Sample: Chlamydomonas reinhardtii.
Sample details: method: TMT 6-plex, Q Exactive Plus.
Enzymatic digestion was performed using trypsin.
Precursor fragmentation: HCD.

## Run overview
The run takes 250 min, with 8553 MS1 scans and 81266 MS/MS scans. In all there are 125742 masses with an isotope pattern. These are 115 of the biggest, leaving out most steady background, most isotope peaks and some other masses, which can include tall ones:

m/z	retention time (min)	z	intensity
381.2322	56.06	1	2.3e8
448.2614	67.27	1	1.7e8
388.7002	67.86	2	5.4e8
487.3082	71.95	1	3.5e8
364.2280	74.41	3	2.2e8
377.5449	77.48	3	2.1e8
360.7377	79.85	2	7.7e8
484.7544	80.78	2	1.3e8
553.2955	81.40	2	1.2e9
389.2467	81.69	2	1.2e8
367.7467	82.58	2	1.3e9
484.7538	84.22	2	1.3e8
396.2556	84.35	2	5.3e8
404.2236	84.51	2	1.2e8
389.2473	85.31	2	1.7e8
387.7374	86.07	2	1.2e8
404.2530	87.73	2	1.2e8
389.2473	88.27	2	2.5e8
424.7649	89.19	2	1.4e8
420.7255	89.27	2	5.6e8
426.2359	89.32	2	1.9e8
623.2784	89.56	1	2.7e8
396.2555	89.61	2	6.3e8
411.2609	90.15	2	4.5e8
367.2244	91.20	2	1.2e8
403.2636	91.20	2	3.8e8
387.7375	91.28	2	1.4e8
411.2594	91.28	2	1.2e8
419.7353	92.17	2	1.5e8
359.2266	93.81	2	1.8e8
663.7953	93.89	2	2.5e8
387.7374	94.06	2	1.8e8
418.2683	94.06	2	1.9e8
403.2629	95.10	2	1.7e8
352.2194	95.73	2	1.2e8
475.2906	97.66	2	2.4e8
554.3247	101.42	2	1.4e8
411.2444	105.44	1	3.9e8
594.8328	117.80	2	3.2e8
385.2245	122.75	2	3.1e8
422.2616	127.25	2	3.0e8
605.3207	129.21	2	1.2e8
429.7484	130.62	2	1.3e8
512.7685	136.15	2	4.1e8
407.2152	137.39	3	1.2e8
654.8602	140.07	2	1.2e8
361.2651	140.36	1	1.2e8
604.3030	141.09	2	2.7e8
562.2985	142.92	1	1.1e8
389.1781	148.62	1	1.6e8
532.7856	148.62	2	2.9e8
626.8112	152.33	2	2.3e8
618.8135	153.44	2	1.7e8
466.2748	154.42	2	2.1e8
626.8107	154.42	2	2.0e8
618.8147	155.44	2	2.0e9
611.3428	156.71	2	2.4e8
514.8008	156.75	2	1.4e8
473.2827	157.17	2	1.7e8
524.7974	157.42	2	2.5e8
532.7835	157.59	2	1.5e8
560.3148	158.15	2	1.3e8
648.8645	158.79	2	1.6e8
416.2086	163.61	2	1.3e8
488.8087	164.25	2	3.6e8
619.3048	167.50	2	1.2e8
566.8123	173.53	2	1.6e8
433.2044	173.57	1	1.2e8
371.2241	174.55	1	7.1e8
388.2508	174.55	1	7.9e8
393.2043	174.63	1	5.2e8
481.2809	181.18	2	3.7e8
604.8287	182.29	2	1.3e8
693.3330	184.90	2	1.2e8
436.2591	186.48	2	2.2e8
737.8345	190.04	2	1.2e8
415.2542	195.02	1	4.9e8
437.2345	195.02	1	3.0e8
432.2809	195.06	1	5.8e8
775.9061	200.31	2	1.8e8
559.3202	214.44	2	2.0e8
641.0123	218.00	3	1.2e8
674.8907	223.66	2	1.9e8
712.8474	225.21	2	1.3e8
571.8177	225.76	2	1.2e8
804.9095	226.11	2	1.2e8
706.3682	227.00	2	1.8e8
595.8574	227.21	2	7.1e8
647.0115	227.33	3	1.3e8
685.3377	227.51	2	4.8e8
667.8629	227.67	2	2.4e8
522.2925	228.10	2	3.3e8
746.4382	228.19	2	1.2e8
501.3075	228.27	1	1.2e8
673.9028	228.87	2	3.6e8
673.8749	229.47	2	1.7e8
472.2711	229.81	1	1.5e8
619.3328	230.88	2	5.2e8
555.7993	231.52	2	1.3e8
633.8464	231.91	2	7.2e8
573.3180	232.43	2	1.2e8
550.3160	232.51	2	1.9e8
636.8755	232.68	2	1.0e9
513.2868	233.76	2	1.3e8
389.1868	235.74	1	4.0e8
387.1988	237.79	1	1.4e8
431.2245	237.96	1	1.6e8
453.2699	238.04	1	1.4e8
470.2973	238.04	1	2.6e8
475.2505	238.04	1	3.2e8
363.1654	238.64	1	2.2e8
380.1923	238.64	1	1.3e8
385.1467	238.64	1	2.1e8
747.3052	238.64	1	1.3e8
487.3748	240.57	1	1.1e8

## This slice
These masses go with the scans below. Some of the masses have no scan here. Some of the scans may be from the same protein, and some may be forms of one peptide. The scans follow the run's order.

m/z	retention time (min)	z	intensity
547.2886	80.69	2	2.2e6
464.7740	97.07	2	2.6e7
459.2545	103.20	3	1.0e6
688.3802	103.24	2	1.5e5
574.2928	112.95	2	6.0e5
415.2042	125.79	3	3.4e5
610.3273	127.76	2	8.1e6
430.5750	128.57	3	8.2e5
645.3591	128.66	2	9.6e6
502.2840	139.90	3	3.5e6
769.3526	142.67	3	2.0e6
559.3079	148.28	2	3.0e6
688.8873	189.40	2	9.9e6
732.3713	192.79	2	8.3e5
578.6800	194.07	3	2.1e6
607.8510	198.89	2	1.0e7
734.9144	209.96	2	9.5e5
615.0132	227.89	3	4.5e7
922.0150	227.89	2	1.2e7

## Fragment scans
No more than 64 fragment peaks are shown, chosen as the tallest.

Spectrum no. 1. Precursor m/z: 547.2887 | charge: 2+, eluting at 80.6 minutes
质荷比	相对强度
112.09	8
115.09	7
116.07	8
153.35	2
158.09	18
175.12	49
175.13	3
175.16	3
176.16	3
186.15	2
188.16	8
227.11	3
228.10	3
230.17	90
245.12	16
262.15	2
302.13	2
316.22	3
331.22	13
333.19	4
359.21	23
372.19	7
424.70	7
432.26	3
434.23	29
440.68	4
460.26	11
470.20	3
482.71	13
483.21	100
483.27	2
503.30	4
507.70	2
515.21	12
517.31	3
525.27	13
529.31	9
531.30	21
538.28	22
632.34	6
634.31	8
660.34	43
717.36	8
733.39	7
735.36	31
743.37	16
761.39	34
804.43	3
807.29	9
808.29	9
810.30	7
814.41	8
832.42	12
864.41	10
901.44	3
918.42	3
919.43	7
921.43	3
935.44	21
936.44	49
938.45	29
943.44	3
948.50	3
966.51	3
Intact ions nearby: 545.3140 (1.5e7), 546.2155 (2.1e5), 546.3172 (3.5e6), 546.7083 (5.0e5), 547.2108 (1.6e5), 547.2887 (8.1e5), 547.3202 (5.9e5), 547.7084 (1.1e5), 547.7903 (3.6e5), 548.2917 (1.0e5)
Labelled peaks:
m/z 175.12: y1 +R
m/z 262.15: y2 +S
m/z 333.19: y3 +A
m/z 434.23: y4 +T
m/z 634.31: y6 +AE
m/z 735.36: y7 +T
m/z 359.21: b1 +[TMT6plex]-E
m/z 460.26: b2 +T
m/z 531.30: b3 +A
m/z 660.34: b4 +E
m/z 761.39: b5 +T
m/z 832.42: b6 +A
m/z 158.09: y1-NH3
m/z 245.12: y2-NH3
m/z 743.37: b5-H2O
m/z 814.41: b6-H2O
m/z 901.44: b7-H2O
m/z 331.22: a1
m/z 432.26: a2
m/z 503.30: a3
m/z 632.34: a4
m/z 733.39: a5
m/z 804.43: a6
m/z 538.28: precursor-H2O²⁺
m/z 302.13: internal-TAE
m/z 112.09: imm R-NH3
m/z 230.17: cleaved tag
Leading candidate: [TMT6plex]-ETAETASR
Chance of being right: 0.99
Source protein: PF6 protein (CHLRE_10g434400v5, Q9ATK5)

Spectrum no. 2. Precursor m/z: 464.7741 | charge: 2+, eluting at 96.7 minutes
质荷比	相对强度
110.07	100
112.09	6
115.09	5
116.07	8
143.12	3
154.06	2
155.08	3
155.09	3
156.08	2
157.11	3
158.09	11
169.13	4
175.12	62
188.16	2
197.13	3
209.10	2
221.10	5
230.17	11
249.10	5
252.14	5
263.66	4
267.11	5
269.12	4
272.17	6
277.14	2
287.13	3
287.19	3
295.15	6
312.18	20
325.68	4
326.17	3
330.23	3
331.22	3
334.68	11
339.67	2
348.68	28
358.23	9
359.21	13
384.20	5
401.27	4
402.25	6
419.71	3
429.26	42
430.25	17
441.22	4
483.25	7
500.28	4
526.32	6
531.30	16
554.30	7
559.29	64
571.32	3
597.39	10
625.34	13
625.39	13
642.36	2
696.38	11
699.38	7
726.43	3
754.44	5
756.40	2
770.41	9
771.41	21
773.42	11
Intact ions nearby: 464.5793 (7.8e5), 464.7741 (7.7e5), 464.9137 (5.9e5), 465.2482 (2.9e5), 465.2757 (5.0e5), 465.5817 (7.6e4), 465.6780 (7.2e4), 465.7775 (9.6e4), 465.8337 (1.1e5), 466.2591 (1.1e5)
Labelled peaks:
m/z 175.12: y1 +R
m/z 500.28: y4 +PVE
m/z 571.32: y5 +A
m/z 642.36: y6 +A
m/z 287.19: b1 +[TMT6plex]-G
m/z 358.23: b2 +A
m/z 429.26: b3 +A
m/z 526.32: b4 +P
m/z 625.39: b5 +V
m/z 157.11: y1-H2O
m/z 158.09: y1-NH3
m/z 287.13: y2-NH3
m/z 483.25: y4-NH3
m/z 330.23: a2
m/z 401.27: a3
m/z 597.39: a5
m/z 326.17: internal-PVE
m/z 112.09: imm R-NH3
m/z 230.17: cleaved tag
Leading candidate: [TMT6plex]-GAAPVER
Chance of being right: 0.99
Source protein: PF6 protein (CHLRE_10g434400v5, Q9ATK5)
Looks chimeric with: [TMT6plex]-EAEHAALEHR/3 at m/z 464.58, with y2 312.18, b2 430.25, y3 441.22, y4 554.30, b3 559.29, y5 625.34, y6 696.38

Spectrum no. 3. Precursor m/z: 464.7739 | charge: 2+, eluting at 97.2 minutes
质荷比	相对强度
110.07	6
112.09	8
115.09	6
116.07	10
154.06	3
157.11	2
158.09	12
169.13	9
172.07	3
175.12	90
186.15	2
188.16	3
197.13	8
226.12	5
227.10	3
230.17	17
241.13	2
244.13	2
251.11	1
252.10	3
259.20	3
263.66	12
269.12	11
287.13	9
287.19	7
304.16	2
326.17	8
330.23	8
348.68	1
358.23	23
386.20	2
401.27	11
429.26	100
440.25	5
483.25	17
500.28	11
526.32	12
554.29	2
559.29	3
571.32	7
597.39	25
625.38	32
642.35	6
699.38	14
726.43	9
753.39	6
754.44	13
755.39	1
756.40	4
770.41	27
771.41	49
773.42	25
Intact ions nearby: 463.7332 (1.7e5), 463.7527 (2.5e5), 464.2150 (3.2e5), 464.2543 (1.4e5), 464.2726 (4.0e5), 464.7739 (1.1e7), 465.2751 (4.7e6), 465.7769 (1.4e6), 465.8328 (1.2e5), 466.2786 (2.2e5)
Same precursor as scan 2. Recurring here: that scan's b2, b3, b4, b5, y1, y4, y5 and y6.
Labelled peaks:
m/z 175.12: y1 +R
m/z 304.16: y2 +E
m/z 500.28: y4 +PV
m/z 571.32: y5 +A
m/z 642.35: y6 +A
m/z 287.19: b1 +[TMT6plex]-G
m/z 358.23: b2 +A
m/z 429.26: b3 +A
m/z 526.32: b4 +P
m/z 625.38: b5 +V
m/z 157.11: y1-H2O
m/z 158.09: y1-NH3
m/z 287.13: y2-NH3
m/z 386.20: y3-NH3
m/z 483.25: y4-NH3
m/z 554.29: y5-NH3
m/z 259.20: a1
m/z 330.23: a2
m/z 401.27: a3
m/z 597.39: a5
m/z 169.13: internal-PV-CO
m/z 197.13: internal-PV
m/z 326.17: internal-PVE
m/z 112.09: imm R-NH3
m/z 230.17: cleaved tag
Leading candidate: [TMT6plex]-GAAPVER
Chance of being right: 0.99
Source protein: PF6 protein (CHLRE_10g434400v5, Q9ATK5)

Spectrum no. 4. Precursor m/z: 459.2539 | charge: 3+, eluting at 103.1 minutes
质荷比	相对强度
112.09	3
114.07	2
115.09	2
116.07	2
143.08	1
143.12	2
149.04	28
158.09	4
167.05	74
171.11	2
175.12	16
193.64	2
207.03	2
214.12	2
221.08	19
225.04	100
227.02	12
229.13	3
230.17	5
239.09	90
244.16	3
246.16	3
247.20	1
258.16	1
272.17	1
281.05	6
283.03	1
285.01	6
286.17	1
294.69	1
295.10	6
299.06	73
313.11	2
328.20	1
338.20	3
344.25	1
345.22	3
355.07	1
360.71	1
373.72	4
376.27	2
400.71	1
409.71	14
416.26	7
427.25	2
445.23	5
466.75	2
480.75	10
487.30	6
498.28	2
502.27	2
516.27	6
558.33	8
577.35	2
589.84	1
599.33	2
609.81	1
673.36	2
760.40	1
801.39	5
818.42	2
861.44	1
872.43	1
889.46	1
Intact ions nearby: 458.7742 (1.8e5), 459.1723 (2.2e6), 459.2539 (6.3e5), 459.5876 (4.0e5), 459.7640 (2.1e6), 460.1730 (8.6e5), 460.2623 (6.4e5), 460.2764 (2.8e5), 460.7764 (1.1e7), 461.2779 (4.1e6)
Labelled peaks:
m/z 175.12: y1 +R
m/z 246.16: y2 +A
m/z 345.22: y3 +V
m/z 416.26: y4 +A
m/z 487.30: y5 +A
m/z 558.33: y6 +A
m/z 673.36: y7 +D
m/z 760.40: y8 +S
m/z 861.44: y9 +T
m/z 193.64: b1²⁺ +[TMT6plex]-R
m/z 258.16: b2²⁺ +E
m/z 818.42: b5 +TSD
m/z 409.71: b5²⁺
m/z 889.46: b6 +A
m/z 445.23: b6²⁺
m/z 480.75: b7²⁺ +A
m/z 516.27: b8²⁺ +A
m/z 158.09: y1-NH3
m/z 229.13: y2-NH3
m/z 328.20: y3-NH3
m/z 498.28: b2-NH3
m/z 599.33: b3-NH3
m/z 801.39: b5-NH3
m/z 400.71: b5-H2O²⁺
m/z 872.43: b6-NH3
m/z 112.09: imm R-NH3
m/z 230.17: cleaved tag
Leading candidate: [TMT6plex]-RETSDAAAVAR
Chance of being right: 0.99
Source protein: PF6 protein (CHLRE_10g434400v5, Q9ATK5)

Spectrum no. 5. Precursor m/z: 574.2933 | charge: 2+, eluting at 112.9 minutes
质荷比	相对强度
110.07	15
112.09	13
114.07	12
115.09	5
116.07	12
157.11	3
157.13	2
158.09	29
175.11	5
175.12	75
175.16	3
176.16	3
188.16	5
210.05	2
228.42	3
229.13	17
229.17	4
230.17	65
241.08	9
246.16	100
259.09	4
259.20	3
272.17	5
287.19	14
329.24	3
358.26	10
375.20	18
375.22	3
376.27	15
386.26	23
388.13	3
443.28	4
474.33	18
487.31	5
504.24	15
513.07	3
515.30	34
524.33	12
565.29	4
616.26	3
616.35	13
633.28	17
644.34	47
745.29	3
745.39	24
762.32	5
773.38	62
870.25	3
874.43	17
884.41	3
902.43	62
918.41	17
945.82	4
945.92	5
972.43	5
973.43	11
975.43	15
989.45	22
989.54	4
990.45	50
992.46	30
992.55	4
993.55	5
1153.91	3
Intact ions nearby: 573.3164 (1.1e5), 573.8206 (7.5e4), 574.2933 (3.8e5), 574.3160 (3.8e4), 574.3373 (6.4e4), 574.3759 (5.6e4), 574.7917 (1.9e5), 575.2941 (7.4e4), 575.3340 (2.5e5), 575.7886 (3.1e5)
Labelled peaks:
m/z 175.12: y1 +R
m/z 246.16: y2 +A
m/z 375.20: y3 +E
m/z 504.24: y4 +E
m/z 633.28: y5 +E
m/z 762.32: y6 +E
m/z 287.19: b1 +[TMT6plex]-G
m/z 386.26: b2 +V
m/z 515.30: b3 +E
m/z 644.34: b4 +E
m/z 773.38: b5 +E
m/z 902.43: b6 +E
m/z 157.11: y1-H2O
m/z 158.09: y1-NH3
m/z 229.13: y2-NH3
m/z 616.26: y5-NH3
m/z 745.29: y6-NH3
m/z 884.41: b6-H2O
m/z 259.20: a1
m/z 358.26: a2
m/z 487.31: a3
m/z 616.35: a4
m/z 745.39: a5
m/z 874.43: a6
m/z 565.29: precursor-H2O²⁺
m/z 241.08: internal-EE-H2O
m/z 259.09: internal-EE
m/z 388.13: internal-EEE
m/z 112.09: imm R-NH3
m/z 230.17: cleaved tag
Leading candidate: [TMT6plex]-GVEEEEAR
Chance of being right: 0.99
Source protein: PF6 protein (CHLRE_10g434400v5, Q9ATK5)

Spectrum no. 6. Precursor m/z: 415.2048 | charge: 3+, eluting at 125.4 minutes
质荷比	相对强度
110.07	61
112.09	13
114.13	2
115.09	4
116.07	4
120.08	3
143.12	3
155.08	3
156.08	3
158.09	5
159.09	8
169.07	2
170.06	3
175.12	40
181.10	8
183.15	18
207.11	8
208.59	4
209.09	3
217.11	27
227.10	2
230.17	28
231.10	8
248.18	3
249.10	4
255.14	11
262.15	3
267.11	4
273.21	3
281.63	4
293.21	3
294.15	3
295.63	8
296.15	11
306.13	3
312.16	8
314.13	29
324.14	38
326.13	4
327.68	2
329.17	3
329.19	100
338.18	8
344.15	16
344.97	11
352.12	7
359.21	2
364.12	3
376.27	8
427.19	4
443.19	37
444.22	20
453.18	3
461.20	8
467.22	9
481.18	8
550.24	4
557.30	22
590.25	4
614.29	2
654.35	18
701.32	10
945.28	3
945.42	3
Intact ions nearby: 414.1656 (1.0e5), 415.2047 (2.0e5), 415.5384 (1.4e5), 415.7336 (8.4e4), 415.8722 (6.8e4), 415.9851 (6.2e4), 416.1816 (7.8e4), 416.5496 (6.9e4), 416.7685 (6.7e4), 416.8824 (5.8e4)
Labelled peaks:
m/z 175.12: y1 +R
m/z 329.19: y3 +GP
m/z 444.22: y4 +D
m/z 557.30: y5 +L
m/z 654.35: y6 +P
m/z 327.68: y6²⁺
m/z 324.14: b2 +HW
m/z 461.20: b3 +H
m/z 231.10: b3²⁺
m/z 590.25: b4 +E
m/z 295.63: b4²⁺
m/z 344.15: b5²⁺ +P
m/z 158.09: y1-NH3
m/z 255.14: y2-NH3
m/z 312.16: y3-NH3
m/z 427.19: y4-NH3
m/z 306.13: b2-H2O
m/z 443.19: b3-H2O
m/z 296.15: a2
m/z 155.08: internal-GP
m/z 209.09: internal-EP-H2O
m/z 227.10: internal-EP
m/z 249.10: internal-HE-H2O
m/z 267.11: internal-HE
m/z 453.18: internal-WHE
m/z 550.24: internal-WHEP
m/z 110.07: imm H
m/z 112.09: imm R-NH3
m/z 159.09: imm W
Leading candidate: HWHEPLDGPR
Chance of being right: 0.99
Source protein: PF6 protein (CHLRE_10g434400v5, Q9ATK5)

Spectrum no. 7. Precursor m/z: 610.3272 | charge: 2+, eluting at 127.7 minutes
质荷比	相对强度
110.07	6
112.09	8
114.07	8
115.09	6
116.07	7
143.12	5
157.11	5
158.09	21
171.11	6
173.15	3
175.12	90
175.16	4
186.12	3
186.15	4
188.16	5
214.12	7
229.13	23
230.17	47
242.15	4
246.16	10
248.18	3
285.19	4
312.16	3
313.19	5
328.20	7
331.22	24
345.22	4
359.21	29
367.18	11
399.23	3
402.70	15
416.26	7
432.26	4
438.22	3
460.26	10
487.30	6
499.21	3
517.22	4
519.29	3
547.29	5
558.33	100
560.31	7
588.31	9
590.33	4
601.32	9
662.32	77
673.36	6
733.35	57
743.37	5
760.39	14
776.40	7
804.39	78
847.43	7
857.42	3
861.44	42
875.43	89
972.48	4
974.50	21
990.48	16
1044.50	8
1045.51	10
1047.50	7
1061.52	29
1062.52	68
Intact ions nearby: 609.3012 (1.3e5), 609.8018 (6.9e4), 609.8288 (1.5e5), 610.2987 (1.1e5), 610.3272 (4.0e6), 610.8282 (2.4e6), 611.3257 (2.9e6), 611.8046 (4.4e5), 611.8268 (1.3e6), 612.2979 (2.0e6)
Relative to scan 4, this peptide measures about 156.10 Da lighter. Shared peaks include scan 4's y2, y3, y4, y5, y6, y7, y8 and y9. Shifted by that mass: scan 4's b5 to 662.32 (b4 here), b6 to 733.35 (b5 here).
Labelled peaks:
m/z 175.12: y1 +R
m/z 246.16: y2 +A
m/z 345.22: y3 +V
m/z 416.26: y4 +A
m/z 487.30: y5 +A
m/z 558.33: y6 +A
m/z 673.36: y7 +D
m/z 760.39: y8 +S
m/z 861.44: y9 +T
m/z 359.21: b1 +[TMT6plex]-E
m/z 460.26: b2 +T
m/z 547.29: b3 +S
m/z 662.32: b4 +D
m/z 733.35: b5 +A
m/z 804.39: b6 +A
m/z 875.43: b7 +A
m/z 974.50: b8 +V
m/z 157.11: y1-H2O
m/z 158.09: y1-NH3
m/z 229.13: y2-NH3
m/z 328.20: y3-NH3
m/z 399.23: y4-NH3
m/z 857.42: b7-H2O
m/z 331.22: a1
m/z 432.26: a2
m/z 519.29: a3
m/z 776.40: a6
m/z 847.43: a7
m/z 601.32: precursor-H2O²⁺
m/z 143.12: internal-AV-CO
m/z 171.11: internal-AV
m/z 214.12: internal-AAA
m/z 242.15: internal-AAV
m/z 313.19: internal-AAAV
m/z 112.09: imm R-NH3
m/z 230.17: cleaved tag
Leading candidate: [TMT6plex]-ETSDAAAVAR
Chance of being right: 0.99
Source protein: PF6 protein (CHLRE_10g434400v5, Q9ATK5)

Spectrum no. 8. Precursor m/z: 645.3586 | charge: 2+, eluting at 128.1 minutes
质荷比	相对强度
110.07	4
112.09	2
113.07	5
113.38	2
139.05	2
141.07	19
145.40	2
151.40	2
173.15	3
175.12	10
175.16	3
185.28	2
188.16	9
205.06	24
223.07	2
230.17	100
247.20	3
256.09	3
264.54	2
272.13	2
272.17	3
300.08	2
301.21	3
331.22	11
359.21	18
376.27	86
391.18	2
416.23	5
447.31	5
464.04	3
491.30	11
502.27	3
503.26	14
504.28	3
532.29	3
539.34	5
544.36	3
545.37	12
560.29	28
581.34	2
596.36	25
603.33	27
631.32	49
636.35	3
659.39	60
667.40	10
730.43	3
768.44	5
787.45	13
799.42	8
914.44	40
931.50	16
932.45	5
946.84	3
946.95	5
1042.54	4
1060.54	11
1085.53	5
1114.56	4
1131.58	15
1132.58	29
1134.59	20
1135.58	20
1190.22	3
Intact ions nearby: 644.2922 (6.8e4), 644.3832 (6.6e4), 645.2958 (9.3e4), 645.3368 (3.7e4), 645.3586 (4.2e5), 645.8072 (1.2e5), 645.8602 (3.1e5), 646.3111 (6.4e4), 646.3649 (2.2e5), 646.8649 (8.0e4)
Labelled peaks:
m/z 376.27: y1 +K[TMT6plex]
m/z 491.30: y2 +D
m/z 659.39: y4 +PA
m/z 730.43: y5 +A
m/z 787.45: y6 +G
m/z 931.50: y8 +GS
m/z 359.21: b1 +[TMT6plex]-E
m/z 416.23: b2 +G
m/z 503.26: b3 +S
m/z 560.29: b4 +G
m/z 631.32: b5 +A
m/z 799.42: b7 +PA
m/z 914.44: b8 +D
m/z 331.22: a1
m/z 532.29: a4
m/z 603.33: a5
m/z 636.35: precursor-H2O²⁺
m/z 230.17: cleaved tag
Leading candidate: [TMT6plex]-EGSGAPADK[TMT6plex]
Chance of being right: 0.99
Source protein: PF6 protein (CHLRE_10g434400v5, Q9ATK5)

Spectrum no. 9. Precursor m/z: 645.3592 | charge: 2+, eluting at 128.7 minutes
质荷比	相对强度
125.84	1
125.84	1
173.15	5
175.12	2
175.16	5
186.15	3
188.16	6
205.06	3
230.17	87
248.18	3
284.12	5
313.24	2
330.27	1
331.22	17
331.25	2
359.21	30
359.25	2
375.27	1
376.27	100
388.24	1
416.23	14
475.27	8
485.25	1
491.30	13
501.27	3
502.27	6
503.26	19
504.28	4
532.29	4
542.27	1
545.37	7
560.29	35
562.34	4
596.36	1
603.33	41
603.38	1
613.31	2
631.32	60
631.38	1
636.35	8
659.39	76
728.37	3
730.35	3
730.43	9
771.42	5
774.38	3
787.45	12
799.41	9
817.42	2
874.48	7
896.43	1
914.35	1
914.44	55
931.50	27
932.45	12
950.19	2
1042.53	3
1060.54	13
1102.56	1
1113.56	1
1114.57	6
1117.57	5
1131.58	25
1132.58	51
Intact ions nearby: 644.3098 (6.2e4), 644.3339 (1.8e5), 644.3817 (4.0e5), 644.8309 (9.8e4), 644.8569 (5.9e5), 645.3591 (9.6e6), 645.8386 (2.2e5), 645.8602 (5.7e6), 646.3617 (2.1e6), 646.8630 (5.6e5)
Same precursor as scan 8. Shared peaks include scan 8's b7, b8, y1, y2, y4, y5, y6 and y8.
Labelled peaks:
m/z 376.27: y1 +K[TMT6plex]
m/z 491.30: y2 +D
m/z 562.34: y3 +A
m/z 659.39: y4 +P
m/z 730.43: y5 +A
m/z 787.45: y6 +G
m/z 874.48: y7 +S
m/z 931.50: y8 +G
m/z 359.21: b1 +[TMT6plex]-E
m/z 416.23: b2 +G
m/z 503.26: b3 +S
m/z 560.29: b4 +G
m/z 631.32: b5 +A
m/z 728.37: b6 +P
m/z 799.41: b7 +A
m/z 914.44: b8 +D
m/z 359.25: y1-NH3
m/z 485.25: b3-H2O
m/z 542.27: b4-H2O
m/z 613.31: b5-H2O
m/z 896.43: b8-H2O
m/z 331.22: a1
m/z 388.24: a2
m/z 475.27: a3
m/z 532.29: a4
m/z 603.33: a5
m/z 771.42: a7
m/z 636.35: precursor-H2O²⁺
m/z 284.12: internal-PAD
m/z 230.17: cleaved tag
Leading candidate: [TMT6plex]-EGSGAPADK[TMT6plex]
Chance of being right: 0.99
Source protein: PF6 protein (CHLRE_10g434400v5, Q9ATK5)

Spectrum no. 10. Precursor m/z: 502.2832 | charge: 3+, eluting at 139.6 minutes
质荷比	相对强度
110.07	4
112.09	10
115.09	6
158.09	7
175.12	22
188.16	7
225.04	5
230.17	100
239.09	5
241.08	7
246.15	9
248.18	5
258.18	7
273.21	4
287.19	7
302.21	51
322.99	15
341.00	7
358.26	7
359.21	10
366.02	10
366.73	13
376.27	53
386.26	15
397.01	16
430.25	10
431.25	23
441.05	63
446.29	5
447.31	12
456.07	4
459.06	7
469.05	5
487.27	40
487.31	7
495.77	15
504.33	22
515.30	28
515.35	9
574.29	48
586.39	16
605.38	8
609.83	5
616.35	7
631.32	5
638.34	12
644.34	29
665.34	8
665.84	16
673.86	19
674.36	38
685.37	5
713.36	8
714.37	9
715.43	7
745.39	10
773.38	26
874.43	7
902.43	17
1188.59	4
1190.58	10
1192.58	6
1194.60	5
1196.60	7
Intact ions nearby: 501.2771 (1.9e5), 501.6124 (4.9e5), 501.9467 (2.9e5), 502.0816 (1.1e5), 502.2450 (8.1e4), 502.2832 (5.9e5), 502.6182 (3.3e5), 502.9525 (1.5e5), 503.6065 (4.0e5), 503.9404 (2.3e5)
Relative to scan 5, the neutral mass is about 357.26 Da heavier. Shared peaks include that scan's b1, b2, b3, b4, b5 and b6.
Labelled peaks:
m/z 376.27: y1 +K[TMT6plex]
m/z 302.21: y3²⁺ +AR
m/z 366.73: y4²⁺ +E
m/z 431.25: y5²⁺ +E
m/z 495.77: y6²⁺ +E
m/z 609.83: y8²⁺ +VE
m/z 287.19: b1 +[TMT6plex]-G
m/z 386.26: b2 +V
m/z 515.30: b3 +E
m/z 644.34: b4 +E
m/z 773.38: b5 +E
m/z 902.43: b6 +E
m/z 515.35: y2-NH3
m/z 258.18: y2-NH3²⁺
m/z 586.39: y3-NH3
m/z 715.43: y4-NH3
m/z 358.26: a2
m/z 487.31: a3
m/z 616.35: a4
m/z 745.39: a5
m/z 874.43: a6
m/z 112.09: imm R-NH3
m/z 230.17: cleaved tag
Leading candidate: [TMT6plex]-GVEEEEARK[TMT6plex]
Chance of being right: 0.99
Source protein: PF6 protein (CHLRE_10g434400v5, Q9ATK5)

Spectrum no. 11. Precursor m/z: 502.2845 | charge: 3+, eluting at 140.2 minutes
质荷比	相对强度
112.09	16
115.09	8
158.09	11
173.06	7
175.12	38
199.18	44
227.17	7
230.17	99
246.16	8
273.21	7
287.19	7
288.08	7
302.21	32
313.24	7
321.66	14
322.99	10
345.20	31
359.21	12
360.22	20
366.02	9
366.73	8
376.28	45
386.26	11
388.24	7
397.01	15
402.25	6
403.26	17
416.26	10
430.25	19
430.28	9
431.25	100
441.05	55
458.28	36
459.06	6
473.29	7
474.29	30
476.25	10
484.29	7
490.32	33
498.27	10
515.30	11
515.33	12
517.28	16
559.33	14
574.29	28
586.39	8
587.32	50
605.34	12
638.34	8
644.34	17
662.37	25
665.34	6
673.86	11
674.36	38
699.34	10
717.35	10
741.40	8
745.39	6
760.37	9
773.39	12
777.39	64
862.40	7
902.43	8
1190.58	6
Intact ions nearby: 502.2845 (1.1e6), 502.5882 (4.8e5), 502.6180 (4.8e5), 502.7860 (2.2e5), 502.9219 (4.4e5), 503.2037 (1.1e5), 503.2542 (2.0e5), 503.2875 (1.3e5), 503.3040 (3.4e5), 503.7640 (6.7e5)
Same precursor as scan 10. Recurring here: that scan's b3, b4, b5, b6, y1, y3²⁺, y4²⁺ and y5²⁺.
Labelled peaks:
m/z 376.28: y1 +K[TMT6plex]
m/z 302.21: y3²⁺ +AR
m/z 366.73: y4²⁺ +E
m/z 431.25: y5²⁺ +E
m/z 287.19: b1 +[TMT6plex]-G
m/z 386.26: b2 +V
m/z 515.30: b3 +E
m/z 644.34: b4 +E
m/z 773.39: b5 +E
m/z 902.43: b6 +E
m/z 586.39: y3-NH3
m/z 745.39: a5
m/z 112.09: imm R-NH3
m/z 230.17: cleaved tag
Leading candidate: [TMT6plex]-GVEEEEARK[TMT6plex]
Chance of being right: 0.99
Source protein: PF6 protein (CHLRE_10g434400v5, Q9ATK5)

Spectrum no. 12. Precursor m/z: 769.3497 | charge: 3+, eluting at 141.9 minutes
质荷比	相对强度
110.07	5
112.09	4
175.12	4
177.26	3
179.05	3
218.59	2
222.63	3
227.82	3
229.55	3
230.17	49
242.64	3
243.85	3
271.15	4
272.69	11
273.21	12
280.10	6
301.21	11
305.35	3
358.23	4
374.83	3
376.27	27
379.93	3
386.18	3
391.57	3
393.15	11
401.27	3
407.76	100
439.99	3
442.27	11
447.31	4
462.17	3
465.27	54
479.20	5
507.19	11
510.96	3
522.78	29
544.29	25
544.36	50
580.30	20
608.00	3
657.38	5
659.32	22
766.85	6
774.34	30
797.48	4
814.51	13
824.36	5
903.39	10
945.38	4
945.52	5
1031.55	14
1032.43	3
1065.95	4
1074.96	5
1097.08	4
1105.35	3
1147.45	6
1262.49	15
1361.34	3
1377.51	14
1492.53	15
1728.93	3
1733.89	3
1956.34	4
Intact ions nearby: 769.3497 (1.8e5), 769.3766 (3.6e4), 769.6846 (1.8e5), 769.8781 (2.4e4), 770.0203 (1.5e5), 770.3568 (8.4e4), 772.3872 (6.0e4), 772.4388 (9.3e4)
Labelled peaks:
m/z 376.27: y1 +K[TMT6plex]
m/z 447.31: y2 +A
m/z 544.36: y3 +P
m/z 272.69: y3²⁺
m/z 814.51: y6 +GGR
m/z 407.76: y6²⁺
m/z 465.27: y7²⁺ +D
m/z 522.78: y8²⁺ +D
m/z 580.30: y9²⁺ +D
m/z 766.85: y12²⁺ +EED
m/z 824.36: y13²⁺ +D
m/z 301.21: b1 +[TMT6plex]-A
m/z 358.23: b2 +G
m/z 544.29: b4 +AD
m/z 659.32: b5 +D
m/z 774.34: b6 +D
m/z 903.39: b7 +E
m/z 1032.43: b8 +E
m/z 1147.45: b9 +D
m/z 1262.49: b10 +D
m/z 1377.51: b11 +D
m/z 1492.53: b12 +D
m/z 797.48: y6-NH3
m/z 273.21: a1
m/z 401.27: a3
m/z 271.15: internal-GGR
m/z 386.18: internal-DGGR
m/z 112.09: imm R-NH3
m/z 230.17: cleaved tag
Leading candidate: [TMT6plex]-AGADDDEEDDDDGGRPAK[TMT6plex]
Chance of being right: 0.99
Source protein: PF6 protein (CHLRE_10g434400v5, Q9ATK5)

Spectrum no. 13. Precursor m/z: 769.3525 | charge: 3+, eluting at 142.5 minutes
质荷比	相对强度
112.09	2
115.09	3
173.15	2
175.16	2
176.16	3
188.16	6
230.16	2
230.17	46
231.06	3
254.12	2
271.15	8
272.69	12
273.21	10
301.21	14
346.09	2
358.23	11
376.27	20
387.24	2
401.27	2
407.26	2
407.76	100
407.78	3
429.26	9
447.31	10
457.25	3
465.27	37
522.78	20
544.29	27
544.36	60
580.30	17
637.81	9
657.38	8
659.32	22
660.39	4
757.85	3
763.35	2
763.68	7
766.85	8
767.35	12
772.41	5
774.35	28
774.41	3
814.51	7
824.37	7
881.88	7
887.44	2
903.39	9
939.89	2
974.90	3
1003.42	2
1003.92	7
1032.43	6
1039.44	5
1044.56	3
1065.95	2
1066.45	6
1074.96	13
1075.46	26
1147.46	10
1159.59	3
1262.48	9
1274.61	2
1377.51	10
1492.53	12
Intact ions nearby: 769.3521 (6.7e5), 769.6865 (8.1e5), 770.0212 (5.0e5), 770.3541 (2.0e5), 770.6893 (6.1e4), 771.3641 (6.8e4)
The same precursor as scan 12. The peaks in common include that scan's y3²⁺, y6, y6²⁺, y7²⁺, y8²⁺, y9²⁺, y12²⁺ and y13²⁺.
Labelled peaks:
m/z 376.27: y1 +K[TMT6plex]
m/z 447.31: y2 +A
m/z 544.36: y3 +P
m/z 272.69: y3²⁺
m/z 814.51: y6 +GGR
m/z 407.76: y6²⁺
m/z 465.27: y7²⁺ +D
m/z 1044.56: y8 +D
m/z 522.78: y8²⁺
m/z 1159.59: y9 +D
m/z 580.30: y9²⁺
m/z 1274.61: y10 +D
m/z 637.81: y10²⁺
m/z 766.85: y12²⁺ +EE
m/z 824.37: y13²⁺ +D
m/z 881.88: y14²⁺ +D
m/z 1003.42: y17²⁺ +GAD
m/z 301.21: b1 +[TMT6plex]-A
m/z 358.23: b2 +G
m/z 429.26: b3 +A
m/z 544.29: b4 +D
m/z 659.32: b5 +D
m/z 774.35: b6 +D
m/z 903.39: b7 +E
m/z 1032.43: b8 +E
m/z 1147.46: b9 +D
m/z 1262.48: b10 +D
m/z 1377.51: b11 +D
m/z 1492.53: b12 +D
m/z 757.85: y12-H2O²⁺
m/z 273.21: a1
m/z 401.27: a3
m/z 763.35: precursor-H2O³⁺
m/z 763.68: precursor-NH3³⁺
m/z 231.06: internal-DD
m/z 271.15: internal-GGR
m/z 346.09: internal-DDD
m/z 112.09: imm R-NH3
m/z 230.17: cleaved tag
m/z 767.35: y12²⁺ iso1
Leading candidate: [TMT6plex]-AGADDDEEDDDDGGRPAK[TMT6plex]
Chance of being right: 0.99
Source protein: PF6 protein (CHLRE_10g434400v5, Q9ATK5)

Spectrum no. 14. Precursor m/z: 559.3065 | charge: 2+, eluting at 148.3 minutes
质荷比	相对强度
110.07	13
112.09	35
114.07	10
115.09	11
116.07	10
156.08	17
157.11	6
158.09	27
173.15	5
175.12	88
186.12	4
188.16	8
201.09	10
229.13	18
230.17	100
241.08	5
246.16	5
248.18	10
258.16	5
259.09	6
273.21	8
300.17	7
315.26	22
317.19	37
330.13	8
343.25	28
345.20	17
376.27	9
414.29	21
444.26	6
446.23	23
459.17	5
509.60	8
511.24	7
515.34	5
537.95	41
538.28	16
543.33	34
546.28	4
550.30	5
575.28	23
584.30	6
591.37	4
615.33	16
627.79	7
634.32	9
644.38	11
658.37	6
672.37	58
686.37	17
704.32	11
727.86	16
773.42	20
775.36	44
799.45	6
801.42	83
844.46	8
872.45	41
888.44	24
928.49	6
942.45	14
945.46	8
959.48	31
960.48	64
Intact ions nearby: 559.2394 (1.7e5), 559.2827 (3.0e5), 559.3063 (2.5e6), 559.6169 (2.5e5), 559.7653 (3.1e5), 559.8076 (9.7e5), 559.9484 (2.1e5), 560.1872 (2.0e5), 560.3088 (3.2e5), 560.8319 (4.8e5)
Labelled peaks:
m/z 175.12: y1 +R
m/z 246.16: y2 +A
m/z 317.19: y3 +A
m/z 446.23: y4 +E
m/z 575.28: y5 +E
m/z 704.32: y6 +E
m/z 775.36: y7 +A
m/z 343.25: b1 +[TMT6plex]-L
m/z 414.29: b2 +A
m/z 543.33: b3 +E
m/z 672.37: b4 +E
m/z 801.42: b5 +E
m/z 872.45: b6 +A
m/z 157.11: y1-H2O
m/z 158.09: y1-NH3
m/z 229.13: y2-NH3
m/z 300.17: y3-NH3
m/z 315.26: a1
m/z 515.34: a3
m/z 644.38: a4
m/z 773.42: a5
m/z 844.46: a6
m/z 550.30: precursor-H2O²⁺
m/z 201.09: internal-AE
m/z 241.08: internal-EE-H2O
m/z 259.09: internal-EE
m/z 330.13: internal-AEE
m/z 459.17: internal-AEEE
m/z 112.09: imm R-NH3
m/z 230.17: cleaved tag
Leading candidate: [TMT6plex]-LAEEEAAR
Chance of being right: 0.99
Source protein: PF6 protein (CHLRE_10g434400v5, Q9ATK5)

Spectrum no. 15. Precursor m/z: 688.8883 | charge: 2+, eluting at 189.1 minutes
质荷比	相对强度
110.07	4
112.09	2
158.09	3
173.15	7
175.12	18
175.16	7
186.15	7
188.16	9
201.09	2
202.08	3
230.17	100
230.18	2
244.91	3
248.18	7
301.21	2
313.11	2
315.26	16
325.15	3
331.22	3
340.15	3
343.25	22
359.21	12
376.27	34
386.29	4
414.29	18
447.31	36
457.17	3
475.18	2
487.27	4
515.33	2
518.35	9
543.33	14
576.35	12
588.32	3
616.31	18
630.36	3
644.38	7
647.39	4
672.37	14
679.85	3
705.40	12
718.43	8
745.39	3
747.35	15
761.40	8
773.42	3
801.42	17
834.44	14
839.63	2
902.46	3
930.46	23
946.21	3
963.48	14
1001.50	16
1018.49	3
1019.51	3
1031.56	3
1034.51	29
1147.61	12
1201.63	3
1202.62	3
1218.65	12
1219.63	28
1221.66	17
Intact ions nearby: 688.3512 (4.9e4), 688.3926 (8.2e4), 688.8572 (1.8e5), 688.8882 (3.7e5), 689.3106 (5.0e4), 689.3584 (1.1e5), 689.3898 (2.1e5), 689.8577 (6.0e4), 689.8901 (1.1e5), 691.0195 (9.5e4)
Labelled peaks:
m/z 376.27: y1 +K[TMT6plex]
m/z 447.31: y2 +A
m/z 576.35: y3 +E
m/z 705.40: y4 +E
m/z 834.44: y5 +E
m/z 963.48: y6 +E
m/z 1034.51: y7 +A
m/z 343.25: b1 +[TMT6plex]-L
m/z 414.29: b2 +A
m/z 543.33: b3 +E
m/z 672.37: b4 +E
m/z 801.42: b5 +E
m/z 930.46: b6 +E
m/z 1001.50: b7 +A
m/z 315.26: a1
m/z 386.29: a2
m/z 515.33: a3
m/z 644.38: a4
m/z 773.42: a5
m/z 902.46: a6
m/z 201.09: internal-AE
m/z 230.17: cleaved tag
Leading candidate: [TMT6plex]-LAEEEEAK[TMT6plex]
Chance of being right: 0.99
Source protein: PF6 protein (CHLRE_10g434400v5, Q9ATK5)

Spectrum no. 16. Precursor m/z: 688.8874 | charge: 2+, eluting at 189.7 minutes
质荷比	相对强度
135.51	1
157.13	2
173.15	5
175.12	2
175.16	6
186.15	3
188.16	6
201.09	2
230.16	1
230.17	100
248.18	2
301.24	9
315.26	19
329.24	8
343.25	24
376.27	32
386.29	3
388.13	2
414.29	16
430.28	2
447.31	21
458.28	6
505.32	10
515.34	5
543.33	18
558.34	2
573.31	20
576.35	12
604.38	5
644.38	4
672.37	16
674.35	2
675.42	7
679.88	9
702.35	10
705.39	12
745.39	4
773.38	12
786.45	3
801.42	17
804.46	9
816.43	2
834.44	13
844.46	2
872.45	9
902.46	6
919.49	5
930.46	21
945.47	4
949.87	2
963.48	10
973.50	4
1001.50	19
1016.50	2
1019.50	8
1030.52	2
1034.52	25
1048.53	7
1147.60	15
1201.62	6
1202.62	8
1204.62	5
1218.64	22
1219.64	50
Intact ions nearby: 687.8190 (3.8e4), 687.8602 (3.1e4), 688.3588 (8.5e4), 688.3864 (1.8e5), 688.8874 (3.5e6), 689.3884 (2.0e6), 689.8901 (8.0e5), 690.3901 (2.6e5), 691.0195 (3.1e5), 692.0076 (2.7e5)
Same precursor as scan 15. Recurring here: that scan's b7, y1, y2, y3, y4, y5, y6 and y7.
Labelled peaks:
m/z 376.27: y1 +K[TMT6plex]
m/z 447.31: y2 +A
m/z 576.35: y3 +E
m/z 705.39: y4 +E
m/z 834.44: y5 +E
m/z 963.48: y6 +E
m/z 1034.52: y7 +A
m/z 343.25: b1 +[TMT6plex]-L
m/z 414.29: b2 +A
m/z 543.33: b3 +E
m/z 672.37: b4 +E
m/z 801.42: b5 +E
m/z 930.46: b6 +E
m/z 1001.50: b7 +A
m/z 430.28: y2-NH3
m/z 558.34: y3-H2O
m/z 816.43: y5-H2O
m/z 945.47: y6-H2O
m/z 1016.50: y7-H2O
m/z 315.26: a1
m/z 386.29: a2
m/z 515.34: a3
m/z 644.38: a4
m/z 902.46: a6
m/z 973.50: a7
m/z 679.88: precursor-H2O²⁺
m/z 201.09: internal-AE
m/z 388.13: internal-EEE
m/z 230.17: cleaved tag
Leading candidate: [TMT6plex]-LAEEEEAK[TMT6plex]
Chance of being right: 0.99
Source protein: PF6 protein (CHLRE_10g434400v5, Q9ATK5)
Looks chimeric with: [TMT6plex]-VEDEAVEK[TMT6plex]/2 at m/z 688.89, with b2 458.28, y2 505.32, b3 573.31, y3 604.38, y4 675.42, b4 702.35, y5 804.46, b6 872.45, y6 919.49, y7 1048.53

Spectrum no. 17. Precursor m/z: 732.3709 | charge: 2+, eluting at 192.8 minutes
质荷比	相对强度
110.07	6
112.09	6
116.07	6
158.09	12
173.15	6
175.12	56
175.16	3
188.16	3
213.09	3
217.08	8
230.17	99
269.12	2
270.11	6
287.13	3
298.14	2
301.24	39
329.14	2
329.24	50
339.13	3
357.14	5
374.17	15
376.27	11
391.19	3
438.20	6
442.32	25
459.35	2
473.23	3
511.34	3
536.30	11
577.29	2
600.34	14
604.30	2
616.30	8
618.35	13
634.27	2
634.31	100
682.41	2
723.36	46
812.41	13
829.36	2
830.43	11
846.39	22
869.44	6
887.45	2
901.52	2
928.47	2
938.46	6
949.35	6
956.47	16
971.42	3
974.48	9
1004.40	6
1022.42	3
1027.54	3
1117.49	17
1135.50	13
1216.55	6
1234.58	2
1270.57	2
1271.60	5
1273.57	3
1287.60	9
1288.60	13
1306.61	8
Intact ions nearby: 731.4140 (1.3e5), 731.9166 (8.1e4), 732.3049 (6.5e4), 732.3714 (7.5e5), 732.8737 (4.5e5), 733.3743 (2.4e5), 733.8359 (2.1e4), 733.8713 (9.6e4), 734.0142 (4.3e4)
Labelled peaks:
m/z 175.12: y1 +R
m/z 391.19: y3 +SE
m/z 577.29: y5 +SV
m/z 634.31: y6 +G
m/z 1022.42: y9 +C[Carbamidomethyl]P[Oxidation]D
m/z 1135.50: y10 +L
m/z 329.24: b1 +[TMT6plex]-V
m/z 442.32: b2 +L
m/z 830.43: b5 +C[Carbamidomethyl]P[Oxidation]D
m/z 887.45: b6 +G
m/z 974.48: b7 +S
m/z 158.09: y1-NH3
m/z 287.13: y2-NH3
m/z 374.17: y3-NH3
m/z 473.23: y4-NH3
m/z 616.30: y6-H2O
m/z 1004.40: y9-H2O
m/z 1117.49: y10-H2O
m/z 812.41: b5-H2O
m/z 869.44: b6-H2O
m/z 956.47: b7-H2O
m/z 1271.60: b10-H2O
m/z 301.24: a1
m/z 723.36: precursor-H2O²⁺
m/z 217.08: internal-SE
m/z 112.09: imm R-NH3
m/z 230.17: cleaved tag
Leading candidate: [TMT6plex]-VLC[Carbamidomethyl]P[Oxidation]DGSVSER
Chance of being right: 0.50
Competing matches: something else (prob. 0.50)
Source protein: PF6 protein (CHLRE_10g434400v5, Q9ATK5), if the peptide is right

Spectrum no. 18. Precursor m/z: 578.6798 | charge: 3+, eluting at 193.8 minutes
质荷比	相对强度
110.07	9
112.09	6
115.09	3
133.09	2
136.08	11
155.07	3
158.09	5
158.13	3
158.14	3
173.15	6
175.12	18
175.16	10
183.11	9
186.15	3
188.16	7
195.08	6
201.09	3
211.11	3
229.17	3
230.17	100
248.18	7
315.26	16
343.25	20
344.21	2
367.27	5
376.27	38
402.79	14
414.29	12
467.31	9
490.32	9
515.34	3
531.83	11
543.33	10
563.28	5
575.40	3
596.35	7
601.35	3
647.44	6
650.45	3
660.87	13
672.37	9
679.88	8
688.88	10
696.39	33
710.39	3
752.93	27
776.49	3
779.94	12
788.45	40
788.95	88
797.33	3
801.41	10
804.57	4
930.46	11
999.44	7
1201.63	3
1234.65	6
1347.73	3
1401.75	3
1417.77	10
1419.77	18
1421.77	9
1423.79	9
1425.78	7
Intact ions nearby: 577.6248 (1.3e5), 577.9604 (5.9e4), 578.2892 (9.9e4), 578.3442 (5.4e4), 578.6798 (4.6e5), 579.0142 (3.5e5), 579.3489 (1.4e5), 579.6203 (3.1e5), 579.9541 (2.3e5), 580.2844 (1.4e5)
Relative to scan 15, this peptide measures about 357.26 Da heavier. Shared peaks include scan 15's b1, b2, b3, b4, b5, b6 and y1. Shifted by that mass: scan 15's y2 to 804.57 (y3 here).
Labelled peaks:
m/z 376.27: y1 +K[TMT6plex]
m/z 367.27: y2²⁺ +K[TMT6plex]
m/z 804.57: y3 +A
m/z 402.79: y3²⁺
m/z 467.31: y4²⁺ +E
m/z 531.83: y5²⁺ +E
m/z 596.35: y6²⁺ +E
m/z 660.87: y7²⁺ +E
m/z 696.39: y8²⁺ +A
m/z 343.25: b1 +[TMT6plex]-L
m/z 414.29: b2 +A
m/z 543.33: b3 +E
m/z 672.37: b4 +E
m/z 801.41: b5 +E
m/z 930.46: b6 +E
m/z 679.88: b8²⁺ +AK[TMT6plex]
m/z 315.26: a1
m/z 515.34: a3
m/z 230.17: cleaved tag
Leading candidate: [TMT6plex]-LAEEEEAK[TMT6plex]K[TMT6plex]
Chance of being right: 0.99
Source protein: PF6 protein (CHLRE_10g434400v5, Q9ATK5)

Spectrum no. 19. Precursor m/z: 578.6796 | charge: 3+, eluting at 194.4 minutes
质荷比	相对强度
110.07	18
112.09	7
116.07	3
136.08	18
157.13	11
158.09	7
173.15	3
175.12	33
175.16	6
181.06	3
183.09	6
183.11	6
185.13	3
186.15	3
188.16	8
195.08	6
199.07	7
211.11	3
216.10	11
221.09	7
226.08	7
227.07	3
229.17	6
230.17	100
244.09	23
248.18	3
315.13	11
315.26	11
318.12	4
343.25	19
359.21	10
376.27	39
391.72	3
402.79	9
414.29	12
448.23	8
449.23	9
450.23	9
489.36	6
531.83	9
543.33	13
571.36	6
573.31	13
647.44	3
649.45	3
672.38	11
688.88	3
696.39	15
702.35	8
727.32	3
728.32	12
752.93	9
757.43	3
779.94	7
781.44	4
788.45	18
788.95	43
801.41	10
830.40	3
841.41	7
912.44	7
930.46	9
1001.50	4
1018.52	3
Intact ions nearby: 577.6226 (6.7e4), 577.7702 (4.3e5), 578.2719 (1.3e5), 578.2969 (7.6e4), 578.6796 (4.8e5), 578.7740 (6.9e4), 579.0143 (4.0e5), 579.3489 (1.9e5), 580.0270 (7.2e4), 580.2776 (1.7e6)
Same precursor as scan 18. Shared peaks include that scan's b3, b4, b5, b6, y1, y3²⁺, y5²⁺ and y8²⁺.
Labelled peaks:
m/z 376.27: y1 +K[TMT6plex]
m/z 402.79: y3²⁺ +AK[TMT6plex]
m/z 531.83: y5²⁺ +EE
m/z 696.39: y8²⁺ +AEE
m/z 343.25: b1 +[TMT6plex]-L
m/z 414.29: b2 +A
m/z 543.33: b3 +E
m/z 672.38: b4 +E
m/z 801.41: b5 +E
m/z 930.46: b6 +E
m/z 1001.50: b7 +A
m/z 912.44: b6-H2O
m/z 315.26: a1
m/z 230.17: cleaved tag
Leading candidate: [TMT6plex]-LAEEEEAK[TMT6plex]K[TMT6plex]
Chance of being right: 0.99
Source protein: PF6 protein (CHLRE_10g434400v5, Q9ATK5)

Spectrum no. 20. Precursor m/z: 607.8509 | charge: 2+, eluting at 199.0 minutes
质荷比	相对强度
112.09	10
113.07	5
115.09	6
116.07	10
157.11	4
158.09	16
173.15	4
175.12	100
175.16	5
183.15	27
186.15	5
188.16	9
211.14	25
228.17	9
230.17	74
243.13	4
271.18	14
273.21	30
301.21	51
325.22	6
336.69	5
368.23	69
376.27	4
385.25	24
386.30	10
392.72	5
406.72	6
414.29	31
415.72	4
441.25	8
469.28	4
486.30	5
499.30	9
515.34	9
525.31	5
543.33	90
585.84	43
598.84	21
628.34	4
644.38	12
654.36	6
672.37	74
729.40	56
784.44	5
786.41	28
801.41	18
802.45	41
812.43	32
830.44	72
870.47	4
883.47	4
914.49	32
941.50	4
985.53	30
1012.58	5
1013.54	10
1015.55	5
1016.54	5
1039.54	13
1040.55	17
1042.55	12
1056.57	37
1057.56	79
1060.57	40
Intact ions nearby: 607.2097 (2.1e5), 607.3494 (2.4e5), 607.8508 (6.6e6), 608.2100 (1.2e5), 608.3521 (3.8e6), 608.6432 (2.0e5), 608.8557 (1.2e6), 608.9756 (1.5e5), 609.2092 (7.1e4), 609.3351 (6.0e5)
Labelled peaks:
m/z 175.12: y1 +R
m/z 385.25: y3 +PL
m/z 486.30: y4 +T
m/z 801.41: y7 +EEG
m/z 914.49: y8 +L
m/z 301.21: b1 +[TMT6plex]-A
m/z 414.29: b2 +L
m/z 543.33: b3 +E
m/z 672.37: b4 +E
m/z 729.40: b5 +G
m/z 830.44: b6 +T
m/z 157.11: y1-H2O
m/z 158.09: y1-NH3
m/z 271.18: y2-NH3
m/z 368.23: y3-NH3
m/z 469.28: y4-NH3
m/z 525.31: y5-H2O
m/z 812.43: b6-H2O
m/z 273.21: a1
m/z 386.30: a2
m/z 515.34: a3
m/z 644.38: a4
m/z 802.45: a6
m/z 598.84: precursor-H2O²⁺
m/z 183.15: internal-PL-CO
m/z 211.14: internal-PL
m/z 243.13: internal-LE
m/z 112.09: imm R-NH3
m/z 230.17: cleaved tag
Leading candidate: [TMT6plex]-ALEEGTPLR
Chance of being right: 0.99
Source protein: PF6 protein (CHLRE_10g434400v5, Q9ATK5)

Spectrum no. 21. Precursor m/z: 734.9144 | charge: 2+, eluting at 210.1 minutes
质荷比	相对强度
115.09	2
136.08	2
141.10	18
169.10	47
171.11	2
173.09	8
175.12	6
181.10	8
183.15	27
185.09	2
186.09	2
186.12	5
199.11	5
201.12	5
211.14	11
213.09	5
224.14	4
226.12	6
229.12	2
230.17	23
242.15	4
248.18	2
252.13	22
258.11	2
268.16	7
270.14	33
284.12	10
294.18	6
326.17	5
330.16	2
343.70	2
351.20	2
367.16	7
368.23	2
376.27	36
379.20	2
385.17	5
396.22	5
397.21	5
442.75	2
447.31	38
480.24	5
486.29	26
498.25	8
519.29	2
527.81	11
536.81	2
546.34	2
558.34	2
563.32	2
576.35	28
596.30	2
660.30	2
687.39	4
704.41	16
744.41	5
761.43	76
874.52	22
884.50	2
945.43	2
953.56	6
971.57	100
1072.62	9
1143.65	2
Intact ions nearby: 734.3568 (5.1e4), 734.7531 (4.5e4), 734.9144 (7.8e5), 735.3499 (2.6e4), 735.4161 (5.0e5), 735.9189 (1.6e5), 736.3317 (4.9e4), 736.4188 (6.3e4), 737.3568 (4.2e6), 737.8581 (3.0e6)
Labelled peaks:
m/z 376.27: y1 +K[TMT6plex]
m/z 447.31: y2 +A
m/z 576.35: y3 +E
m/z 704.41: y4 +Q
m/z 761.43: y5 +G
m/z 874.52: y6 +L
m/z 971.57: y7 +P
m/z 486.29: y7²⁺
m/z 1072.62: y8 +T
m/z 536.81: y8²⁺
m/z 1143.65: y9 +A
m/z 229.12: b2 +LD
m/z 326.17: b3 +P
m/z 397.21: b4 +A
m/z 498.25: b5 +T
m/z 558.34: y3-H2O
m/z 687.39: y4-NH3
m/z 744.41: y5-NH3
m/z 953.56: y7-H2O
m/z 527.81: y8-H2O²⁺
m/z 563.32: y9-H2O²⁺
m/z 379.20: b4-H2O
m/z 480.24: b5-H2O
m/z 201.12: a2
m/z 141.10: internal-PA-CO
m/z 169.10: internal-PA
m/z 171.11: internal-LG
m/z 173.09: internal-AT
m/z 181.10: internal-TP-H2O
m/z 183.15: internal-PL-CO
m/z 185.09: internal-DP-CO
m/z 186.09: internal-GQ
m/z 199.11: internal-TP
m/z 211.14: internal-PL
m/z 213.09: internal-DP
m/z 252.13: internal-PAT-H2O
m/z 258.11: internal-QE
m/z 268.16: internal-PLG
m/z 270.14: internal-PAT
m/z 284.12: internal-DPA
m/z 385.17: internal-DPAT
m/z 396.22: internal-PLGQ
m/z 596.30: internal-PLGQEA
m/z 230.17: cleaved tag
Leading candidate: LDPATPLGQEAK[TMT6plex]
Chance of being right: 0.99
Source protein: PF6 protein (CHLRE_10g434400v5, Q9ATK5)

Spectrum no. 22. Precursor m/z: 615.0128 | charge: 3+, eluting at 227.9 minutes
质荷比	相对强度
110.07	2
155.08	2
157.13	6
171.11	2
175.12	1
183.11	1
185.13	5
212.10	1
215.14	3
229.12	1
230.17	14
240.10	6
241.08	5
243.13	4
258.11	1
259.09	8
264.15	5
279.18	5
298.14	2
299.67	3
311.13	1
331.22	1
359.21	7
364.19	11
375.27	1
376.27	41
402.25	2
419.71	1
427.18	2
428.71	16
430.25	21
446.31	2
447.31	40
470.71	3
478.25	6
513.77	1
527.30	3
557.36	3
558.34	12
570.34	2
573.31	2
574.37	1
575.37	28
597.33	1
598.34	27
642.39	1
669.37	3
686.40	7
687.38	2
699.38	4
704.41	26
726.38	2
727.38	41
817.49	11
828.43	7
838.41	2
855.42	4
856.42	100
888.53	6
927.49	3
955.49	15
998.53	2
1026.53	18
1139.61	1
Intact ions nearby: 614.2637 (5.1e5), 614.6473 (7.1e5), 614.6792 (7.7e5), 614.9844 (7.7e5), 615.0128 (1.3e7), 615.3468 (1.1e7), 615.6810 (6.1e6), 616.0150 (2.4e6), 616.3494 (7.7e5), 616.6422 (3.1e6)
Labelled peaks:
m/z 376.27: y1 +K[TMT6plex]
m/z 447.31: y2 +A
m/z 575.37: y3 +Q
m/z 704.41: y4 +E
m/z 817.49: y5 +L
m/z 888.53: y6 +A
m/z 359.21: b1 +[TMT6plex]-E
m/z 430.25: b2 +A
m/z 527.30: b3 +P
m/z 598.34: b4 +A
m/z 727.38: b5 +E
m/z 856.42: b6 +E
m/z 955.49: b7 +V
m/z 1026.53: b8 +A
m/z 1139.61: b9 +L
m/z 557.36: y3-H2O
m/z 558.34: y3-NH3
m/z 686.40: y4-H2O
m/z 687.38: y4-NH3
m/z 838.41: b6-H2O
m/z 331.22: a1
m/z 402.25: a2
m/z 570.34: a4
m/z 699.38: a5
m/z 828.43: a6
m/z 927.49: a7
m/z 998.53: a8
m/z 157.13: internal-AL-CO
m/z 171.11: internal-VA
m/z 185.13: internal-AL
m/z 215.14: internal-LE-CO
m/z 229.12: internal-EV
m/z 240.10: internal-EQ-H2O
m/z 241.08: internal-EE-H2O
m/z 243.13: internal-LE
m/z 258.11: internal-EQ
m/z 259.09: internal-EE
m/z 298.14: internal-PAE
m/z 427.18: internal-PAEE
m/z 230.17: cleaved tag
Leading candidate: [TMT6plex]-EAPAEEVALEQAK[TMT6plex]
Chance of being right: 0.99
Source protein: PF6 protein (CHLRE_10g434400v5, Q9ATK5)

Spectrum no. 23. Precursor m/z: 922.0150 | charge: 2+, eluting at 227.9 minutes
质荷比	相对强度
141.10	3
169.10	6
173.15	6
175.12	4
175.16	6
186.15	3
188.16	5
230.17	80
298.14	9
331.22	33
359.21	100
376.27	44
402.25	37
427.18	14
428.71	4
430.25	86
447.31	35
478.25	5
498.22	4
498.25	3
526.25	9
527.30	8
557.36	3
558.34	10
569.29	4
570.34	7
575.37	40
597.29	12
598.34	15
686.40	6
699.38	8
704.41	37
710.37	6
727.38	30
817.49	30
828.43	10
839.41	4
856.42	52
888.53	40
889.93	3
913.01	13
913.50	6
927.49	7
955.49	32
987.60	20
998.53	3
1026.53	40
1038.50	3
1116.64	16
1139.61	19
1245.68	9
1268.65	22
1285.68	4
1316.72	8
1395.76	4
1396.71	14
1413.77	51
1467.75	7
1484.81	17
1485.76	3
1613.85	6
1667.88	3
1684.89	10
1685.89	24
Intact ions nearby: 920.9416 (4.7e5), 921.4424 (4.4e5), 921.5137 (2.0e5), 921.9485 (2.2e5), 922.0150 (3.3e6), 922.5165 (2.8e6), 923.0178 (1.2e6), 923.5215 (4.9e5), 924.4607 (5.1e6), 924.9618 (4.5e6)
Same neutral mass as scan 22, at another charge and at about the same time. The peaks in common include that scan's b8, b9, y1, y2, y3, y4, y5 and y6.
Labelled peaks:
m/z 376.27: y1 +K[TMT6plex]
m/z 447.31: y2 +A
m/z 575.37: y3 +Q
m/z 704.41: y4 +E
m/z 817.49: y5 +L
m/z 888.53: y6 +A
m/z 987.60: y7 +V
m/z 1116.64: y8 +E
m/z 1245.68: y9 +E
m/z 1316.72: y10 +A
m/z 1413.77: y11 +P
m/z 1484.81: y12 +A
m/z 359.21: b1 +[TMT6plex]-E
m/z 430.25: b2 +A
m/z 527.30: b3 +P
m/z 598.34: b4 +A
m/z 727.38: b5 +E
m/z 856.42: b6 +E
m/z 955.49: b7 +V
m/z 1026.53: b8 +A
m/z 1139.61: b9 +L
m/z 1268.65: b10 +E
m/z 1396.71: b11 +Q
m/z 1467.75: b12 +A
m/z 557.36: y3-H2O
m/z 558.34: y3-NH3
m/z 686.40: y4-H2O
m/z 1395.76: y11-H2O
m/z 331.22: a1
m/z 402.25: a2
m/z 570.34: a4
m/z 699.38: a5
m/z 828.43: a6
m/z 927.49: a7
m/z 998.53: a8
m/z 913.01: precursor-H2O²⁺
m/z 913.50: precursor-NH3²⁺
m/z 141.10: internal-AP-CO
m/z 169.10: internal-AP
m/z 298.14: internal-PAE
m/z 427.18: internal-PAEE
m/z 526.25: internal-PAEEV
m/z 597.29: internal-PAEEVA
m/z 230.17: cleaved tag
Leading candidate: [TMT6plex]-EAPAEEVALEQAK[TMT6plex]
Chance of being right: 0.99
Source protein: PF6 protein (CHLRE_10g434400v5, Q9ATK5)

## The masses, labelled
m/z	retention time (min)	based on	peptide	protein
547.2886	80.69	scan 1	[TMT6plex]-ETAETASR	PF6 protein (Q9ATK5)
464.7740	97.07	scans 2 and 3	[TMT6plex]-GAAPVER	PF6 protein (Q9ATK5)
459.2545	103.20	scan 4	[TMT6plex]-RETSDAAAVAR	PF6 protein (Q9ATK5)
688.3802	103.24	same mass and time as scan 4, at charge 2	[TMT6plex]-RETSDAAAVAR	PF6 protein (Q9ATK5)
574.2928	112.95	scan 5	[TMT6plex]-GVEEEEAR	PF6 protein (Q9ATK5)
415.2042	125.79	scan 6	HWHEPLDGPR	PF6 protein (Q9ATK5)
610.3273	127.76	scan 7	[TMT6plex]-ETSDAAAVAR	PF6 protein (Q9ATK5)
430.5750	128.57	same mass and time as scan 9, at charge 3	[TMT6plex]-EGSGAPADK[TMT6plex]	PF6 protein (Q9ATK5)
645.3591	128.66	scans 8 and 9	[TMT6plex]-EGSGAPADK[TMT6plex]	PF6 protein (Q9ATK5)
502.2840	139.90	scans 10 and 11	[TMT6plex]-GVEEEEARK[TMT6plex]	PF6 protein (Q9ATK5)
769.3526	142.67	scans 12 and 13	[TMT6plex]-AGADDDEEDDDDGGRPAK[TMT6plex]	PF6 protein (Q9ATK5)
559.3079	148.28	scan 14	[TMT6plex]-LAEEEAAR	PF6 protein (Q9ATK5)
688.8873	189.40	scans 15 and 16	[TMT6plex]-LAEEEEAK[TMT6plex]	PF6 protein (Q9ATK5)
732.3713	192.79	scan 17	[TMT6plex]-VLC[Carbamidomethyl]P[Oxidation]DGSVSER (uncertain)	PF6 protein (Q9ATK5), if the peptide is right
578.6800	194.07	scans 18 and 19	[TMT6plex]-LAEEEEAK[TMT6plex]K[TMT6plex]	PF6 protein (Q9ATK5)
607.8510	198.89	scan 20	[TMT6plex]-ALEEGTPLR	PF6 protein (Q9ATK5)
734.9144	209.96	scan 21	LDPATPLGQEAK[TMT6plex]	PF6 protein (Q9ATK5)
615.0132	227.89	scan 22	[TMT6plex]-EAPAEEVALEQAK[TMT6plex]	PF6 protein (Q9ATK5)
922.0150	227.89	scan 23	[TMT6plex]-EAPAEEVALEQAK[TMT6plex]	PF6 protein (Q9ATK5)

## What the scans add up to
- Scans 1, 2, 3, 4, 5, 6, 7, 8, 9, 10, 11, 12, 13, 14, 15, 16, 18, 19, 20, 21, 22 and 23: 15 peptides of PF6 protein (CHLRE_10g434400v5, Q9ATK5). These scans cover residues 80-91, 175-183, 204-223, 235-242, 272-280, 774-783, 936-944, 985-1001, 1492-1509 and 1860-1870 of its 2301 residues. Scan 17 may belong here too.